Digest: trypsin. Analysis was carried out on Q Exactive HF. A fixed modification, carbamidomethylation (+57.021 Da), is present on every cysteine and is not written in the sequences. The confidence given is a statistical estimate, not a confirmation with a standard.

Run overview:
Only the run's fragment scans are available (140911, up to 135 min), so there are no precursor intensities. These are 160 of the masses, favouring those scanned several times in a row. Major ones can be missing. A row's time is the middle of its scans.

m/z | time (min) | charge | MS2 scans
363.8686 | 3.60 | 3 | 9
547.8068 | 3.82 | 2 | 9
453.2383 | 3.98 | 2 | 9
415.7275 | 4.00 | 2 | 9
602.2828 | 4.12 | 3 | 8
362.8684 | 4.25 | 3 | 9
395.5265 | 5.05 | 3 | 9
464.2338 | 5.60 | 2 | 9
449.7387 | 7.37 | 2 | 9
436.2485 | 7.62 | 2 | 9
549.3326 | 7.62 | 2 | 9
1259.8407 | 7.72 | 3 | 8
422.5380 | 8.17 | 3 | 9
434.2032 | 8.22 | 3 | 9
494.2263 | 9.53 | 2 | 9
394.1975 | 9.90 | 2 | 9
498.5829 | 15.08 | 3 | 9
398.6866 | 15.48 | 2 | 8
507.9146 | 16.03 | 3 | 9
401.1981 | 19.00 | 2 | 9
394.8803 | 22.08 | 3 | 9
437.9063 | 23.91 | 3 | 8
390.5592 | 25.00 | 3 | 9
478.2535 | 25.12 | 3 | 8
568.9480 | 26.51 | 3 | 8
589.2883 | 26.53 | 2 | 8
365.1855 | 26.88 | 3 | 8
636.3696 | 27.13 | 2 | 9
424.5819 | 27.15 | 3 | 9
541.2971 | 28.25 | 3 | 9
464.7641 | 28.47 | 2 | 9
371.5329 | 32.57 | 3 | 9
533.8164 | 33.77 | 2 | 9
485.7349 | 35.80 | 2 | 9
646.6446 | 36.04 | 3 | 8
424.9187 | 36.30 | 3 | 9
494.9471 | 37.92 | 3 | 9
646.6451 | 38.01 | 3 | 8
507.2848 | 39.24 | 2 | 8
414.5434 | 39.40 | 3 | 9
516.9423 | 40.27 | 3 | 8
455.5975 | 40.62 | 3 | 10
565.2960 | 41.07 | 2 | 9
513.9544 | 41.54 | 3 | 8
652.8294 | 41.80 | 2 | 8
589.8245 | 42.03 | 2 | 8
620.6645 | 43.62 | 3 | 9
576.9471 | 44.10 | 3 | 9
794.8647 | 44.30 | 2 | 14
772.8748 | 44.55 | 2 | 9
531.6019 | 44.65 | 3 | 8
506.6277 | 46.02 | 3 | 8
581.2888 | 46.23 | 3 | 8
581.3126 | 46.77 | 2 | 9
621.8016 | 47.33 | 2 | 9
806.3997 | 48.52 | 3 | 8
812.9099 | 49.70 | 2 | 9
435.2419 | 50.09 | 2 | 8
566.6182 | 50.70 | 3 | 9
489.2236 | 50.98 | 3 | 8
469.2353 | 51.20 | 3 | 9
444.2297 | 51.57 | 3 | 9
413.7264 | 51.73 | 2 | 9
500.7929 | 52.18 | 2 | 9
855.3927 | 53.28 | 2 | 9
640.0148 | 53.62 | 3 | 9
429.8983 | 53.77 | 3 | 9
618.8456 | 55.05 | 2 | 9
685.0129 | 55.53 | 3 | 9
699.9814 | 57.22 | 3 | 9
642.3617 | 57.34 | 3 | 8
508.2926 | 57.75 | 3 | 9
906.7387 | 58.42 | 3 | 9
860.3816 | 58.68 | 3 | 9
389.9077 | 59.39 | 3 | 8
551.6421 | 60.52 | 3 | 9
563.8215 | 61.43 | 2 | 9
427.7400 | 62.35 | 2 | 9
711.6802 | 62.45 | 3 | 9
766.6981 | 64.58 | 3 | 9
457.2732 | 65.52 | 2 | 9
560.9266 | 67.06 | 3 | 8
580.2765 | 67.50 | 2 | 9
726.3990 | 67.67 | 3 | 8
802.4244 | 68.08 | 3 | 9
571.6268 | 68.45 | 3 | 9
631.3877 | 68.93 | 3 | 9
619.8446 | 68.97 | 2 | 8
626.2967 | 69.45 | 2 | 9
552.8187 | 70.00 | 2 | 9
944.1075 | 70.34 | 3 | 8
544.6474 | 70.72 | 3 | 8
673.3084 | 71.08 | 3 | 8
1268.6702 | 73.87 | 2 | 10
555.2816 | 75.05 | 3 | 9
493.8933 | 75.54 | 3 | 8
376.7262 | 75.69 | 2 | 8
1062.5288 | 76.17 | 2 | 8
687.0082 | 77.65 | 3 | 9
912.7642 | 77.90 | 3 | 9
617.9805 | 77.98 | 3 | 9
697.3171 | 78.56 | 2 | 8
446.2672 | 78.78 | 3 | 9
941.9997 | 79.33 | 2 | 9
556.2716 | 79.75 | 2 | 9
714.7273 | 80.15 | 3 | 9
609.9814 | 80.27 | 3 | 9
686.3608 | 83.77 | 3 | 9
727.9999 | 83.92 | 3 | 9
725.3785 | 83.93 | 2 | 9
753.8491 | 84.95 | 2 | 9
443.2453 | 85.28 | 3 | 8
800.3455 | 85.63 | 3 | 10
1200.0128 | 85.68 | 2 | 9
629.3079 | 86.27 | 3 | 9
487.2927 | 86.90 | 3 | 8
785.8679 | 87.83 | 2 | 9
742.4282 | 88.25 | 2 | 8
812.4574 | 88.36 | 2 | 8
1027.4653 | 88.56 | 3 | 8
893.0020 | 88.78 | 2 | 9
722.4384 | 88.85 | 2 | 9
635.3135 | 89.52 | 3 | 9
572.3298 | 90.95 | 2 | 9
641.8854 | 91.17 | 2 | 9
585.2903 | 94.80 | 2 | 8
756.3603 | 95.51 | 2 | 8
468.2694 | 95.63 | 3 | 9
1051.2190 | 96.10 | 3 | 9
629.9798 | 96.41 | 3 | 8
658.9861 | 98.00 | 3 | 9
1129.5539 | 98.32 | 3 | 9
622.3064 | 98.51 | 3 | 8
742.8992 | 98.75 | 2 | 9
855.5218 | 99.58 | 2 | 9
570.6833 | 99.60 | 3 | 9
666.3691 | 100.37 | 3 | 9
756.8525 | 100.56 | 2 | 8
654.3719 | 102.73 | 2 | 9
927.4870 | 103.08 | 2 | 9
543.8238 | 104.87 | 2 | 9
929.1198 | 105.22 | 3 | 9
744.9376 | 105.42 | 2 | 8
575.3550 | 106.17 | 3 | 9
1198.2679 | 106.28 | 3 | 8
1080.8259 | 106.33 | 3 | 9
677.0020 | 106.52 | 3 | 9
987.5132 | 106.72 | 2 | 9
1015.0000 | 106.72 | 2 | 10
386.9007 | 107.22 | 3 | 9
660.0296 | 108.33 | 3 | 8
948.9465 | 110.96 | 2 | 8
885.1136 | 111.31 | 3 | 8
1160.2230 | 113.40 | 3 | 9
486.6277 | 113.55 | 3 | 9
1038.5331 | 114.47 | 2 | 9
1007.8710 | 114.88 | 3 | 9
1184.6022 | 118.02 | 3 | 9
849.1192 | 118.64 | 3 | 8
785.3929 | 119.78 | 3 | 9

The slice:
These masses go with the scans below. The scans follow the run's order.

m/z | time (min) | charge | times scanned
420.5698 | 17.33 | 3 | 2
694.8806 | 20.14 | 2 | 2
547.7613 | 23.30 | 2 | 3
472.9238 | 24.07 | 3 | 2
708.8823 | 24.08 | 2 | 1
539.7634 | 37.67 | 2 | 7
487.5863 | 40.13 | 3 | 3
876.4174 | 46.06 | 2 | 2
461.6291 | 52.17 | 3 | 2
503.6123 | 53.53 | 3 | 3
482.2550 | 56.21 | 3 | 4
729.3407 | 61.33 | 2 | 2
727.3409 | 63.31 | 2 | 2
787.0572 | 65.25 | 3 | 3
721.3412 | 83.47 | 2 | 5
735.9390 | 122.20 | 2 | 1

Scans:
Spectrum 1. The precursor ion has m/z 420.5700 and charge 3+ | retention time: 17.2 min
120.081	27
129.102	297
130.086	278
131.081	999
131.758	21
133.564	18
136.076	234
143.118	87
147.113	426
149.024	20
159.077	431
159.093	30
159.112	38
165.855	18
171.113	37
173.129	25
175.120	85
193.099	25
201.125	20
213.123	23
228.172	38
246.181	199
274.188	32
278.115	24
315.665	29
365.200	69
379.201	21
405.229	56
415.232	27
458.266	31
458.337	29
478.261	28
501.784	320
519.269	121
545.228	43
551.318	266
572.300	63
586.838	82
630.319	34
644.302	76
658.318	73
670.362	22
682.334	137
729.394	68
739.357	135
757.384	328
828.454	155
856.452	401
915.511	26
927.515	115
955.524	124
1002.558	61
Peptide call: SAVSGERDIVVK (confidence 99%)
Marked peaks:
120.081	27	?
129.102	297	y1-H2O
130.086	278	y1-NH3
131.081	999	a2
131.758	21	?
133.564	18	?
136.076	234	?
143.118	87	internal AV-CO
147.113	426	y1
149.024	20	?
159.077	431	b2
159.093	30	?
159.112	38	?
165.855	18	?
171.113	37	internal AV
173.129	25	y3++
175.120	85	?
193.099	25	?
201.125	20	?
213.123	23	?
228.172	38	y2-H2O
246.181	199	y2
274.188	32	?
278.115	24	?
315.665	29	?
365.200	69	?
379.201	21	?
405.229	56	?
415.232	27	?
458.266	31	y8++
458.337	29	y4
478.261	28	?
501.784	320	y9++
519.269	121	?
545.228	43	?
551.318	266	y10++
572.300	63	?
586.838	82	y11++
630.319	34	?
644.302	76	?
658.318	73	?
670.362	22	?
682.334	137	?
729.394	68	?
739.357	135	?
757.384	328	?
828.454	155	?
856.452	401	?
915.511	26	?
927.515	115	?
955.524	124	?
1002.558	61	y9

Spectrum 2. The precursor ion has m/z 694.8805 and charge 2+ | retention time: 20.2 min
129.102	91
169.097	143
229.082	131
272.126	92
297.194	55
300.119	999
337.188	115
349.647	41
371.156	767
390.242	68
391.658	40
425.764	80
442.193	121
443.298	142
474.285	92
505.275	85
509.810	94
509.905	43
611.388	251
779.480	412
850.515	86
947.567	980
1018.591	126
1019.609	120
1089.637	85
Peptide call: unidentified

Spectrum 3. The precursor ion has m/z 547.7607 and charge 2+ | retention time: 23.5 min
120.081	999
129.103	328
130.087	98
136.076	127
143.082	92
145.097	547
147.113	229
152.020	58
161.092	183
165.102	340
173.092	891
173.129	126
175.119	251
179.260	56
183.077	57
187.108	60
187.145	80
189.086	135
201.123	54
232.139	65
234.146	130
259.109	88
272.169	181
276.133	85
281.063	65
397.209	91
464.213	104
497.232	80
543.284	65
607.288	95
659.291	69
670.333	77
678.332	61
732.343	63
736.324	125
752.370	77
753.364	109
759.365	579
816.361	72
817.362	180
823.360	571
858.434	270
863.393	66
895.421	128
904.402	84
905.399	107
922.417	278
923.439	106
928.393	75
Peptide call: TAVSEDM[Oxidation]LGR (confidence 99%)
Marked peaks:
120.081	999	?
129.103	328	?
130.087	98	?
136.076	127	?
143.082	92	?
145.097	547	a2
147.113	229	?
152.020	58	?
161.092	183	?
165.102	340	?
173.092	891	b2
173.129	126	?
175.119	251	y1
179.260	56	?
183.077	57	?
187.108	60	?
187.145	80	?
189.086	135	?
201.123	54	?
232.139	65	y2
234.146	130	?
259.109	88	?
272.169	181	?
276.133	85	?
281.063	65	?
397.209	91	?
464.213	104	?
497.232	80	y9++
543.284	65	y5-CH4SO
607.288	95	y5
659.291	69	?
670.333	77	?
678.332	61	?
732.343	63	?
736.324	125	y6
752.370	77	?
753.364	109	?
759.365	579	y7-CH4SO
816.361	72	?
817.362	180	?
823.360	571	y7
858.434	270	y8-CH4SO
863.393	66	b8
895.421	128	?
904.402	84	y8-H2O
905.399	107	y8-NH3
922.417	278	y8
923.439	106	?
928.393	75	?

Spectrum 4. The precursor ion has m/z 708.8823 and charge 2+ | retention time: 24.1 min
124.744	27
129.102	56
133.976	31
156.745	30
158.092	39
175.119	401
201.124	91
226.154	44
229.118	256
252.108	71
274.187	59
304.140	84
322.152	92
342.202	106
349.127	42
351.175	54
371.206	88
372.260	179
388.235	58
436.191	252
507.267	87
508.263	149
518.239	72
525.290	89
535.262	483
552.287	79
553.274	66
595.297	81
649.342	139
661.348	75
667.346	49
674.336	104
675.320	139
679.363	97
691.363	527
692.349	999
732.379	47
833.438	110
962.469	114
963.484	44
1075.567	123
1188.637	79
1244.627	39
Peptide call: no confident match

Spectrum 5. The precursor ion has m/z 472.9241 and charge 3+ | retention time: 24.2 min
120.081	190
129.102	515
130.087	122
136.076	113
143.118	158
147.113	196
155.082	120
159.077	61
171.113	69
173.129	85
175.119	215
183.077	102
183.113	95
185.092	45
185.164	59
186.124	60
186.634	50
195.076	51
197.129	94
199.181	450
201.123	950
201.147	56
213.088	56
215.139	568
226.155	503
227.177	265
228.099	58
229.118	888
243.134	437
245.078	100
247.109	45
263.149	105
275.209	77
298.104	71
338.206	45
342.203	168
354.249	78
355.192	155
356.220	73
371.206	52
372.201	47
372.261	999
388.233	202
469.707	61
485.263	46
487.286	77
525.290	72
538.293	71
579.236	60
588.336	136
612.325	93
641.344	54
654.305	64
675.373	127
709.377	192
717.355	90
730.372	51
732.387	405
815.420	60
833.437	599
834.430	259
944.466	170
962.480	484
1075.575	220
Peptide call: unidentified

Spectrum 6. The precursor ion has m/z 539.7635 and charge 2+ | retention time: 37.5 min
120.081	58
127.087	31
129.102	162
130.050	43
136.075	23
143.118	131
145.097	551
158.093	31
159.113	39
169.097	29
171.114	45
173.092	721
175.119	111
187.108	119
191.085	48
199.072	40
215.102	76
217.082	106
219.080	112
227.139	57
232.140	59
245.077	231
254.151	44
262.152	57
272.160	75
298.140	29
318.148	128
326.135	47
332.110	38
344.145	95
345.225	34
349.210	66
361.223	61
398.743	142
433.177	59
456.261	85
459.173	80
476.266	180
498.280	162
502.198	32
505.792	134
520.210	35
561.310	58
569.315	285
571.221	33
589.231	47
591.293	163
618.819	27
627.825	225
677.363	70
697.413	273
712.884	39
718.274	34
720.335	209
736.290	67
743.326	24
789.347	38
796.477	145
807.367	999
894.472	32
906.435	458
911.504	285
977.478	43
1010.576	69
Against scan 3, this peptide measures about 15.99 Da lighter. Shared peaks include scan 3's b2, y1 and y2. Moved by the same mass: that scan's y5 to 591.293, y6 to 720.335, y7 to 807.367, y8 to 906.435.
Peptide call: TAVSEDMLGR (confidence 99%)
Marked peaks:
120.081	58	?
127.087	31	?
129.102	162	?
130.050	43	?
136.075	23	?
143.118	131	internal AV-CO
145.097	551	a2
158.093	31	y1-NH3
159.113	39	internal VS-CO
169.097	29	internal VS-H2O
171.114	45	internal AV
173.092	721	b2
175.119	111	y1
187.108	119	internal VS
191.085	48	?
199.072	40	internal SE-H2O
215.102	76	?
217.082	106	internal SE
219.080	112	?
227.139	57	?
232.140	59	y2
245.077	231	internal ED
254.151	44	b3-H2O
262.152	57	?
272.160	75	b3
298.140	29	?
318.148	128	?
326.135	47	?
332.110	38	internal SED
344.145	95	?
345.225	34	y3
349.210	66	?
361.223	61	?
398.743	142	?
433.177	59	?
456.261	85	?
459.173	80	?
476.266	180	y4
498.280	162	?
502.198	32	?
505.792	134	?
520.210	35	?
561.310	58	?
569.315	285	?
571.221	33	?
589.231	47	?
591.293	163	y5
618.819	27	?
627.825	225	?
677.363	70	?
697.413	273	?
712.884	39	?
718.274	34	?
720.335	209	y6
736.290	67	?
743.326	24	?
789.347	38	?
796.477	145	?
807.367	999	y7
894.472	32	?
906.435	458	y8
911.504	285	?
977.478	43	y9
1010.576	69	?

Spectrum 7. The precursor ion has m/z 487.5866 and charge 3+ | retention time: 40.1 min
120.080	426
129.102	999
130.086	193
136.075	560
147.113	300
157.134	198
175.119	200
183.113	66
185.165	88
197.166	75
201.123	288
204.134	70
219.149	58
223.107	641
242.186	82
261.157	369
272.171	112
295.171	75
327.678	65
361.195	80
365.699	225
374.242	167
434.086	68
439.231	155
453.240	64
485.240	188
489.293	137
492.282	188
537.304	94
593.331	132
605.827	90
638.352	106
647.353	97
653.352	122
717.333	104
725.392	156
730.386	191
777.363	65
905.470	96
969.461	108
Peptide call: SYKLPM[Oxidation]STYIGGK (confidence 99%)
Marked peaks:
120.080	426	?
129.102	999	y1-H2O
130.086	193	y1-NH3
136.075	560	imm(Y)
147.113	300	y1
157.134	198	?
175.119	200	?
183.113	66	?
185.165	88	?
197.166	75	?
201.123	288	?
204.134	70	y2
219.149	58	?
223.107	641	a2
242.186	82	internal KL
261.157	369	y3
272.171	112	?
295.171	75	b5++
327.678	65	?
361.195	80	?
365.699	225	?
374.242	167	y4
434.086	68	?
439.231	155	?
453.240	64	y9-CH4SO++
485.240	188	y9++
489.293	137	?
492.282	188	b4
537.304	94	y5
593.331	132	?
605.827	90	y11++
638.352	106	y6
647.353	97	?
653.352	122	?
717.333	104	?
725.392	156	y7
730.386	191	?
777.363	65	?
905.470	96	y9-CH4SO
969.461	108	y9

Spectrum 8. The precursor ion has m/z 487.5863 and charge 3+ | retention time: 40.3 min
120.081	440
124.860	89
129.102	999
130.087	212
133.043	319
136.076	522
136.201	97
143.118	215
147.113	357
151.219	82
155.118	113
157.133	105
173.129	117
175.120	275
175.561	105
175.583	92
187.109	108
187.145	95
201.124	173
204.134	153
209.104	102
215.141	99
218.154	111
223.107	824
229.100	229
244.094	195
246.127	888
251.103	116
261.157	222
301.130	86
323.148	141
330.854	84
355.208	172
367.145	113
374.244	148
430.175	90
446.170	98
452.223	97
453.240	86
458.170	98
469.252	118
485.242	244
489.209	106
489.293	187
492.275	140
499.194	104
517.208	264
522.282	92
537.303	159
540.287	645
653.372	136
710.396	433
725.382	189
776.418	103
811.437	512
The same precursor as scan 7 and at about the same time. Shared peaks include that scan's b4, y1, y2, y3, y4, y5, y7 and y9++.
Peptide call: SYKLPM[Oxidation]STYIGGK (confidence 99%)
Marked peaks:
120.081	440	?
124.860	89	?
129.102	999	y1-H2O
130.087	212	y1-NH3
133.043	319	?
136.076	522	imm(Y)
136.201	97	?
143.118	215	?
147.113	357	y1
151.219	82	?
155.118	113	?
157.133	105	?
173.129	117	?
175.120	275	?
175.561	105	?
175.583	92	?
187.109	108	y2-NH3
187.145	95	?
201.124	173	?
204.134	153	y2
209.104	102	?
215.141	99	?
218.154	111	?
223.107	824	a2
229.100	229	?
244.094	195	?
246.127	888	?
251.103	116	b2
261.157	222	y3
301.130	86	?
323.148	141	?
330.854	84	?
355.208	172	?
367.145	113	?
374.244	148	y4
430.175	90	?
446.170	98	?
452.223	97	?
453.240	86	y9-CH4SO++
458.170	98	?
469.252	118	?
485.242	244	y9++
489.209	106	?
489.293	187	?
492.275	140	b4
499.194	104	?
517.208	264	?
522.282	92	?
537.303	159	y5
540.287	645	?
653.372	136	?
710.396	433	?
725.382	189	y7
776.418	103	?
811.437	512	?

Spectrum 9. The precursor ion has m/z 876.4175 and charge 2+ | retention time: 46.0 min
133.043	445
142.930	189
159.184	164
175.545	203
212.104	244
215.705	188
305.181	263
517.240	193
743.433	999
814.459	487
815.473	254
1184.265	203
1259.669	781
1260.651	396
Peptide call: TSCGSPNYAAPEVISAK (confidence 90%)
Marked peaks:
133.043	445	imm(C(cam))
142.930	189	?
159.184	164	?
175.545	203	?
212.104	244	internal PN
215.705	188	?
305.181	263	y3
517.240	193	internal PNYAA
743.433	999	y7
814.459	487	y8
815.473	254	?
1184.265	203	?
1259.669	781	y12
1260.651	396	?

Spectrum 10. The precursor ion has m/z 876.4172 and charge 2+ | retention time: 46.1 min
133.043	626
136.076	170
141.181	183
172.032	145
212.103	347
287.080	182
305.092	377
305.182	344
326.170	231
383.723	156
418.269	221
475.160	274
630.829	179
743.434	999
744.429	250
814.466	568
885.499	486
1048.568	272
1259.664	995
The same precursor as scan 9 and at about the same time. Shared peaks include scan 9's y3, y7, y8 and y12.
Peptide call: TSCGSPNYAAPEVISAK (confidence 90%)
Marked peaks:
133.043	626	imm(C(cam))
136.076	170	imm(Y)
141.181	183	?
172.032	145	?
212.103	347	internal PN
287.080	182	internal SCG-H2O
305.092	377	internal SCG
305.182	344	y3
326.170	231	internal PEV
383.723	156	?
418.269	221	y4
475.160	274	b5-H2O
630.829	179	?
743.434	999	y7
744.429	250	?
814.466	568	y8
885.499	486	y9
1048.568	272	y10
1259.664	995	y12

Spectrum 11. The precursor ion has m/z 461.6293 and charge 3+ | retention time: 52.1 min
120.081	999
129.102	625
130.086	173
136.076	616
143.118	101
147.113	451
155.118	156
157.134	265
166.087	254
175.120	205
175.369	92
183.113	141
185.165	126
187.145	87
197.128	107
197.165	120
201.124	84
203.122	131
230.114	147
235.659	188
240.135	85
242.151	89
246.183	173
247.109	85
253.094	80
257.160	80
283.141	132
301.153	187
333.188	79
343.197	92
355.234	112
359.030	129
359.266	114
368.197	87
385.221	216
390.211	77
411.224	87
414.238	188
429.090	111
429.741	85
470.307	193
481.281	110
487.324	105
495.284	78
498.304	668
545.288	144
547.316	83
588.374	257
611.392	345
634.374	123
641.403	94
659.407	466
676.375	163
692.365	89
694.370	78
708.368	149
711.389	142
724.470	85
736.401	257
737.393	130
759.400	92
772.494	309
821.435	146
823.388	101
Peptide call: KQQILLATQLVK (confidence 99%)
Marked peaks:
120.081	999	b2-H2O++
129.102	625	y1-H2O
130.086	173	y1-NH3
136.076	616	?
143.118	101	?
147.113	451	y1
155.118	156	?
157.134	265	?
166.087	254	?
175.120	205	?
175.369	92	?
183.113	141	?
185.165	126	?
187.145	87	?
197.128	107	?
197.165	120	?
201.124	84	?
203.122	131	?
230.114	147	internal TQ
235.659	188	?
240.135	85	b2-NH3
242.151	89	internal QI
246.183	173	y2
247.109	85	?
253.094	80	?
257.160	80	b2
283.141	132	internal ATQ-H2O
301.153	187	internal ATQ
333.188	79	?
343.197	92	internal TQL
355.234	112	internal QIL
359.030	129	?
359.266	114	y3
368.197	87	b3-NH3
385.221	216	b3
390.211	77	?
411.224	87	?
414.238	188	internal LATQ
429.090	111	?
429.741	85	?
470.307	193	a4
481.281	110	b4-NH3
487.324	105	y4
495.284	78	?
498.304	668	b4
545.288	144	?
547.316	83	?
588.374	257	y5
611.392	345	b5
634.374	123	?
641.403	94	y6-H2O
659.407	466	y6
676.375	163	?
692.365	89	?
694.370	78	?
708.368	149	?
711.389	142	?
724.470	85	b6
736.401	257	?
737.393	130	?
759.400	92	?
772.494	309	y7
821.435	146	?
823.388	101	?

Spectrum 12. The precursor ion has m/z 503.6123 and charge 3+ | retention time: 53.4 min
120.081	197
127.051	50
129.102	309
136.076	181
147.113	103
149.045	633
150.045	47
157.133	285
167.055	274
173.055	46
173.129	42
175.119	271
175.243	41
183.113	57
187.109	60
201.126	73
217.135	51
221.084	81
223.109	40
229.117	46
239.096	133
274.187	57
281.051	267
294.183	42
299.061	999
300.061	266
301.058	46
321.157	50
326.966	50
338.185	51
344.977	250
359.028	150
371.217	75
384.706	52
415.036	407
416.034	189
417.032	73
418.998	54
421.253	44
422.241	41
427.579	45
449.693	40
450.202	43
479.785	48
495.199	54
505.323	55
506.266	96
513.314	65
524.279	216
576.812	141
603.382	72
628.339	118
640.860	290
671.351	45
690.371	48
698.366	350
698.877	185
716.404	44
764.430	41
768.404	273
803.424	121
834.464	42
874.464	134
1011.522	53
Peptide call: LDKLRDPFSVYR (confidence 99%)
Marked peaks:
120.081	197	imm(F)
127.051	50	?
129.102	309	?
136.076	181	imm(Y)
147.113	103	?
149.045	633	?
150.045	47	?
157.133	285	?
167.055	274	?
173.055	46	?
173.129	42	?
175.119	271	y1
175.243	41	?
183.113	57	?
187.109	60	?
201.126	73	a2
217.135	51	?
221.084	81	?
223.109	40	?
229.117	46	b2
239.096	133	?
274.187	57	?
281.051	267	?
294.183	42	?
299.061	999	?
300.061	266	?
301.058	46	?
321.157	50	y2-NH3
326.966	50	?
338.185	51	y2
344.977	250	?
359.028	150	?
371.217	75	b6++
384.706	52	y6++
415.036	407	?
416.034	189	?
417.032	73	?
418.998	54	?
421.253	44	?
422.241	41	?
427.579	45	y10+++
449.693	40	?
450.202	43	?
479.785	48	?
495.199	54	?
505.323	55	?
506.266	96	y4-H2O
513.314	65	internal DKLR
524.279	216	y4
576.812	141	y9++
603.382	72	?
628.339	118	?
640.860	290	y10++
671.351	45	y5
690.371	48	?
698.366	350	y11++
698.877	185	?
716.404	44	?
764.430	41	?
768.404	273	y6
803.424	121	?
834.464	42	?
874.464	134	?
1011.522	53	?

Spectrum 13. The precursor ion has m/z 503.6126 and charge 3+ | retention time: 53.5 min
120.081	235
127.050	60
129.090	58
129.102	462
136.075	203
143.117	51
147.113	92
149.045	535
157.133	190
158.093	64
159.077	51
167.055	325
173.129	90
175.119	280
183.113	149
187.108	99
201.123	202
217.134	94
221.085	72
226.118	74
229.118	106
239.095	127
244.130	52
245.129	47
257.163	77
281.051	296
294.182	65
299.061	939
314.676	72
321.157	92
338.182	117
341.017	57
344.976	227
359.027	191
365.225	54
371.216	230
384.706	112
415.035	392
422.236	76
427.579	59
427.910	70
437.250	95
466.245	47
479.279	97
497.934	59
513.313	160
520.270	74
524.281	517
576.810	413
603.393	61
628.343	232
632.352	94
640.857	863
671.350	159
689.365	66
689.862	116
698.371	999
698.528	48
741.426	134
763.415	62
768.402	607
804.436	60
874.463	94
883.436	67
Same precursor as scan 12 and at about the same time. Shared peaks include scan 12's y2, y4, y5, y6, y6++, y9++, y10++ and y11++.
Peptide call: LDKLRDPFSVYR (confidence 99%)
Marked peaks:
120.081	235	imm(F)
127.050	60	?
129.090	58	?
129.102	462	?
136.075	203	imm(Y)
143.117	51	?
147.113	92	?
149.045	535	?
157.133	190	?
158.093	64	y1-NH3
159.077	51	?
167.055	325	?
173.129	90	?
175.119	280	y1
183.113	149	?
187.108	99	internal SV
201.123	202	a2
217.134	94	internal PF-CO
221.085	72	?
226.118	74	?
229.118	106	b2
239.095	127	?
244.130	52	internal DK
245.129	47	internal PF
257.163	77	?
281.051	296	?
294.182	65	?
299.061	939	?
314.676	72	?
321.157	92	y2-NH3
338.182	117	y2
341.017	57	?
344.976	227	?
359.027	191	?
365.225	54	?
371.216	230	b6++
384.706	112	y6++
415.035	392	?
422.236	76	?
427.579	59	?
427.910	70	?
437.250	95	y3
466.245	47	?
479.279	97	?
497.934	59	precursor-NH3+++
513.313	160	internal DKLR
520.270	74	y8++
524.281	517	y4
576.810	413	y9++
603.393	61	?
628.343	232	?
632.352	94	?
640.857	863	y10++
671.350	159	y5
689.365	66	y11-H2O++
689.862	116	y11-NH3++
698.371	999	y11++
698.528	48	?
741.426	134	b6
763.415	62	?
768.402	607	y6
804.436	60	?
874.463	94	?
883.436	67	y7

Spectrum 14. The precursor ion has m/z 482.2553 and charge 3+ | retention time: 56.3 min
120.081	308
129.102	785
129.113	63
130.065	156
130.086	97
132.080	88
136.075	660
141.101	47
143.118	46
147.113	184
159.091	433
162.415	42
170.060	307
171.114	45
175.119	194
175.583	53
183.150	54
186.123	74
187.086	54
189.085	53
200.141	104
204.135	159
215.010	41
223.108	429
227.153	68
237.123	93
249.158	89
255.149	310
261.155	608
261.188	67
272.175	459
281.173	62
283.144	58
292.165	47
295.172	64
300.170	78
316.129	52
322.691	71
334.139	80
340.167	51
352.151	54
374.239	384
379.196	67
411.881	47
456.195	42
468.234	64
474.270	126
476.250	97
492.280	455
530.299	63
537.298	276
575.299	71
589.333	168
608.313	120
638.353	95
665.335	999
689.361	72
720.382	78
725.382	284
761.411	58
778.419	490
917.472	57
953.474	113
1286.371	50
Against scan 8, the neutral mass is about 15.99 Da lighter. The peaks in common include scan 8's b4, y1, y2, y3, y4, y5 and y7.
Peptide call: SYKLPMSTYIGGK (confidence 99%)
Marked peaks:
120.081	308	?
129.102	785	y1-H2O
129.113	63	?
130.065	156	?
130.086	97	y1-NH3
132.080	88	?
136.075	660	imm(Y)
141.101	47	?
143.118	46	?
147.113	184	y1
159.091	433	?
162.415	42	?
170.060	307	?
171.114	45	?
175.119	194	?
175.583	53	?
183.150	54	?
186.123	74	y2-H2O
187.086	54	?
189.085	53	?
200.141	104	?
204.135	159	y2
215.010	41	?
223.108	429	a2
227.153	68	?
237.123	93	?
249.158	89	?
255.149	310	?
261.155	608	y3
261.188	67	?
272.175	459	?
281.173	62	?
283.144	58	?
292.165	47	?
295.172	64	b5++
300.170	78	?
316.129	52	?
322.691	71	?
334.139	80	internal STY-H2O
340.167	51	?
352.151	54	internal STY
374.239	384	y4
379.196	67	b3
411.881	47	?
456.195	42	?
468.234	64	y9-H2O++
474.270	126	b4-H2O
476.250	97	precursor-H2O+++
492.280	455	b4
530.299	63	?
537.298	276	y5
575.299	71	?
589.333	168	b5
608.313	120	?
638.353	95	y6
665.335	999	?
689.361	72	?
720.382	78	?
725.382	284	y7
761.411	58	?
778.419	490	?
917.472	57	?
953.474	113	y9
1286.371	50	?

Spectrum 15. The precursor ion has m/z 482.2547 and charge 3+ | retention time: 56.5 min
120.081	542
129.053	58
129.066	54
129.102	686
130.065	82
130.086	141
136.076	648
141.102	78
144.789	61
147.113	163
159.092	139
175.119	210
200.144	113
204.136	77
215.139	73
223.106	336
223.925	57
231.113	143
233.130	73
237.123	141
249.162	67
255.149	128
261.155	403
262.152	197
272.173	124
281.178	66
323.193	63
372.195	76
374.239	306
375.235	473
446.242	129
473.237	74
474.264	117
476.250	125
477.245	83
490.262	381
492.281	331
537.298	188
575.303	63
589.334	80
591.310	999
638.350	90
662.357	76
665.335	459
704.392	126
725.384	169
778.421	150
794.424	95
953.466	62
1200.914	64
The same precursor as scan 14 and at about the same time. Recurring here: that scan's y1, y2, y3, y4, y5, y6, y7 and y9.
Peptide call: SYKLPMSTYIGGK (confidence 99%)
Marked peaks:
120.081	542	?
129.053	58	?
129.066	54	?
129.102	686	y1-H2O
130.065	82	?
130.086	141	y1-NH3
136.076	648	imm(Y)
141.102	78	?
144.789	61	?
147.113	163	y1
159.092	139	?
175.119	210	?
200.144	113	?
204.136	77	y2
215.139	73	?
223.106	336	a2
223.925	57	?
231.113	143	?
233.130	73	?
237.123	141	?
249.162	67	?
255.149	128	?
261.155	403	y3
262.152	197	?
272.173	124	?
281.178	66	?
323.193	63	?
372.195	76	?
374.239	306	y4
375.235	473	?
446.242	129	?
473.237	74	?
474.264	117	b4-H2O
476.250	125	precursor-H2O+++
477.245	83	y9++
490.262	381	?
492.281	331	b4
537.298	188	y5
575.303	63	?
589.334	80	b5
591.310	999	?
638.350	90	y6
662.357	76	?
665.335	459	?
704.392	126	?
725.384	169	y7
778.421	150	?
794.424	95	?
953.466	62	y9
1200.914	64	?

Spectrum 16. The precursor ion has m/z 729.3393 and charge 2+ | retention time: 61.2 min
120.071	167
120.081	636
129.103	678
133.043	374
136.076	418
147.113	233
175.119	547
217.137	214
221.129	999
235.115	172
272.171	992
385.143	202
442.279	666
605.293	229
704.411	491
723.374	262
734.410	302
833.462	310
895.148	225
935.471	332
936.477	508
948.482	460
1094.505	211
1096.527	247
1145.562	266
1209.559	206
Peptide call: TFNM[Oxidation]DEYVGIPR (confidence 99%)
Marked peaks:
120.071	167	?
120.081	636	imm(F)
129.103	678	?
133.043	374	?
136.076	418	imm(Y)
147.113	233	?
175.119	547	y1
217.137	214	?
221.129	999	a2
235.115	172	?
272.171	992	y2
385.143	202	?
442.279	666	y4
605.293	229	?
704.411	491	y6
723.374	262	?
734.410	302	?
833.462	310	y7
895.148	225	?
935.471	332	?
936.477	508	?
948.482	460	y8
1094.505	211	?
1096.527	247	?
1145.562	266	y10-CH4SO
1209.559	206	y10

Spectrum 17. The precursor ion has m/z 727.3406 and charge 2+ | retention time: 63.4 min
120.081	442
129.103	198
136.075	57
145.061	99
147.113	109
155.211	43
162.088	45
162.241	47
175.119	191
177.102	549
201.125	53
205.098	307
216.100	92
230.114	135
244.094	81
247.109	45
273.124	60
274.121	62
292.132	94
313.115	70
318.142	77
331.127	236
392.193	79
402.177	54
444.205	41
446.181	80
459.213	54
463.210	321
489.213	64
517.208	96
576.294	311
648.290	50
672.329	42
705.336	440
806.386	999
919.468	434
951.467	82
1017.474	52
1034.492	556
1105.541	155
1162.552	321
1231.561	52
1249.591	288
Peptide call: GFSGADLTEICQR (confidence 99%)
Marked peaks:
120.081	442	imm(F)
129.103	198	?
136.075	57	?
145.061	99	internal SG
147.113	109	?
155.211	43	?
162.088	45	?
162.241	47	?
175.119	191	y1
177.102	549	a2
201.125	53	?
205.098	307	b2
216.100	92	internal SGA
230.114	135	?
244.094	81	internal GAD
247.109	45	?
273.124	60	?
274.121	62	b3-H2O
292.132	94	b3
313.115	70	?
318.142	77	?
331.127	236	internal SGAD
392.193	79	?
402.177	54	b5-H2O
444.205	41	?
446.181	80	y3-NH3
459.213	54	?
463.210	321	y3
489.213	64	?
517.208	96	b6-H2O
576.294	311	y4
648.290	50	?
672.329	42	?
705.336	440	y5
806.386	999	y6
919.468	434	y7
951.467	82	?
1017.474	52	y8-NH3
1034.492	556	y8
1105.541	155	y9
1162.552	321	y10
1231.561	52	?
1249.591	288	y11

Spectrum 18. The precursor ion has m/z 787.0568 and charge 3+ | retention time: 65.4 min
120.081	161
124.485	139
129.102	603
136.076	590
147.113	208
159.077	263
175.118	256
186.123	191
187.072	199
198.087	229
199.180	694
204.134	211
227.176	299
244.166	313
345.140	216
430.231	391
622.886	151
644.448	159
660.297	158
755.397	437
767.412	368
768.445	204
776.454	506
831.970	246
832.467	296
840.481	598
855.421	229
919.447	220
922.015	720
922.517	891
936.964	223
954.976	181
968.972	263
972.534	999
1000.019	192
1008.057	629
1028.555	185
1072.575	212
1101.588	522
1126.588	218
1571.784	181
Peptide call: unknown

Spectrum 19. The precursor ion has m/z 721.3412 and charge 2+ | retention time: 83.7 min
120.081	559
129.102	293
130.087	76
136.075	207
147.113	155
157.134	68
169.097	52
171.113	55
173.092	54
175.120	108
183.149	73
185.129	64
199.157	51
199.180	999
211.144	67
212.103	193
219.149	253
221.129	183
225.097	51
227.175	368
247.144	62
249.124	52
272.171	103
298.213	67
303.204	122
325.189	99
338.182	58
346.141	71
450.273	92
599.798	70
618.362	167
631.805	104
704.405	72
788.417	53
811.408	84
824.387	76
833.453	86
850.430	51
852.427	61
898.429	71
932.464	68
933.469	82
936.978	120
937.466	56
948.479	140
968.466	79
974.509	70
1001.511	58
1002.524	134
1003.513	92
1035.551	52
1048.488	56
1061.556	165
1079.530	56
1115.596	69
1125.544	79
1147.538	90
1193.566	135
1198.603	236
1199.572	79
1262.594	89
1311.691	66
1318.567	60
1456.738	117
Compared with scan 16, this peptide measures about 16.00 Da lighter. Recurring here: that scan's y1, y2, y6, y7 and y8. Shifted by that mass: scan 16's y10 to 1193.566.
Peptide call: TFNMDEYVGIPR (confidence 99%)
Marked peaks:
120.081	559	imm(F)
129.102	293	?
130.087	76	?
136.075	207	imm(Y)
147.113	155	?
157.134	68	?
169.097	52	?
171.113	55	?
173.092	54	?
175.120	108	y1
183.149	73	?
185.129	64	?
199.157	51	?
199.180	999	?
211.144	67	?
212.103	193	?
219.149	253	?
221.129	183	a2
225.097	51	?
227.175	368	?
247.144	62	?
249.124	52	b2
272.171	103	y2
298.213	67	?
303.204	122	?
325.189	99	?
338.182	58	?
346.141	71	b3-NH3
450.273	92	?
599.798	70	?
618.362	167	?
631.805	104	?
704.405	72	y6
788.417	53	?
811.408	84	?
824.387	76	?
833.453	86	y7
850.430	51	?
852.427	61	?
898.429	71	?
932.464	68	?
933.469	82	?
936.978	120	?
937.466	56	?
948.479	140	y8
968.466	79	?
974.509	70	?
1001.511	58	?
1002.524	134	?
1003.513	92	?
1035.551	52	?
1048.488	56	?
1061.556	165	?
1079.530	56	y9
1115.596	69	?
1125.544	79	?
1147.538	90	?
1193.566	135	y10
1198.603	236	?
1199.572	79	?
1262.594	89	?
1311.691	66	?
1318.567	60	?
1456.738	117	?

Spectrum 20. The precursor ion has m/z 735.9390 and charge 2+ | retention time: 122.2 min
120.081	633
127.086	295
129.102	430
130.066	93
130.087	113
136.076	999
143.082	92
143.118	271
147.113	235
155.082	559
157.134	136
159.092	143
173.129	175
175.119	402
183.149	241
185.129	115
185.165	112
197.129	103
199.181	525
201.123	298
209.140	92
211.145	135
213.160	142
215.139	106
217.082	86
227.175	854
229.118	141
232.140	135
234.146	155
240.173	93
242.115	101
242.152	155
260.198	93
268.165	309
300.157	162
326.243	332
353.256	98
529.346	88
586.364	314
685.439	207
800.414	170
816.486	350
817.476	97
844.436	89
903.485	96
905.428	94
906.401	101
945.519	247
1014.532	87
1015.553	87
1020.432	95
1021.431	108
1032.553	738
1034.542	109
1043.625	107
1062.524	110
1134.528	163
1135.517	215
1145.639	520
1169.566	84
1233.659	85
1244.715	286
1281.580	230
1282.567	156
Peptide call: ILVLSEMVGAIIGR (confidence 99%)
Marked peaks:
120.081	633	?
127.086	295	?
129.102	430	?
130.066	93	?
130.087	113	?
136.076	999	?
143.082	92	?
143.118	271	?
147.113	235	?
155.082	559	?
157.134	136	?
159.092	143	?
173.129	175	?
175.119	402	y1
183.149	241	?
185.129	115	?
185.165	112	?
197.129	103	?
199.181	525	a2
201.123	298	?
209.140	92	?
211.145	135	?
213.160	142	?
215.139	106	?
217.082	86	?
227.175	854	b2
229.118	141	?
232.140	135	y2
234.146	155	?
240.173	93	?
242.115	101	?
242.152	155	internal GAI
260.198	93	?
268.165	309	?
300.157	162	?
326.243	332	b3
353.256	98	?
529.346	88	y5
586.364	314	y6
685.439	207	y7
800.414	170	?
816.486	350	y8
817.476	97	?
844.436	89	?
903.485	96	?
905.428	94	?
906.401	101	?
945.519	247	y9
1014.532	87	y10-H2O
1015.553	87	?
1020.432	95	?
1021.431	108	?
1032.553	738	y10
1034.542	109	?
1043.625	107	?
1062.524	110	?
1134.528	163	?
1135.517	215	?
1145.639	520	y11
1169.566	84	?
1233.659	85	?
1244.715	286	y12
1281.580	230	?
1282.567	156	?

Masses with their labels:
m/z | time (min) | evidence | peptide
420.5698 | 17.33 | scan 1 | SAVSGERDIVVK
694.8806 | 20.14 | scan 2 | no label
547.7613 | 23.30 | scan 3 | TAVSEDM[Oxidation]LGR
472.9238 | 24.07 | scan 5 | no label
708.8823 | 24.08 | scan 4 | no label
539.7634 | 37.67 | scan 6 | TAVSEDMLGR
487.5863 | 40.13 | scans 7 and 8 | SYKLPM[Oxidation]STYIGGK
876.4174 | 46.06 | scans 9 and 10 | TSCGSPNYAAPEVISAK
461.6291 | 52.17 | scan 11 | KQQILLATQLVK
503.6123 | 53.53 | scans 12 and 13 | LDKLRDPFSVYR
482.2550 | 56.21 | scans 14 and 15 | SYKLPMSTYIGGK
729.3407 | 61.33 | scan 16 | TFNM[Oxidation]DEYVGIPR
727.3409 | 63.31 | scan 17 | GFSGADLTEICQR
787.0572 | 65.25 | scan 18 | no label
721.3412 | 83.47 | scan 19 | TFNMDEYVGIPR
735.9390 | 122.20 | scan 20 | ILVLSEMVGAIIGR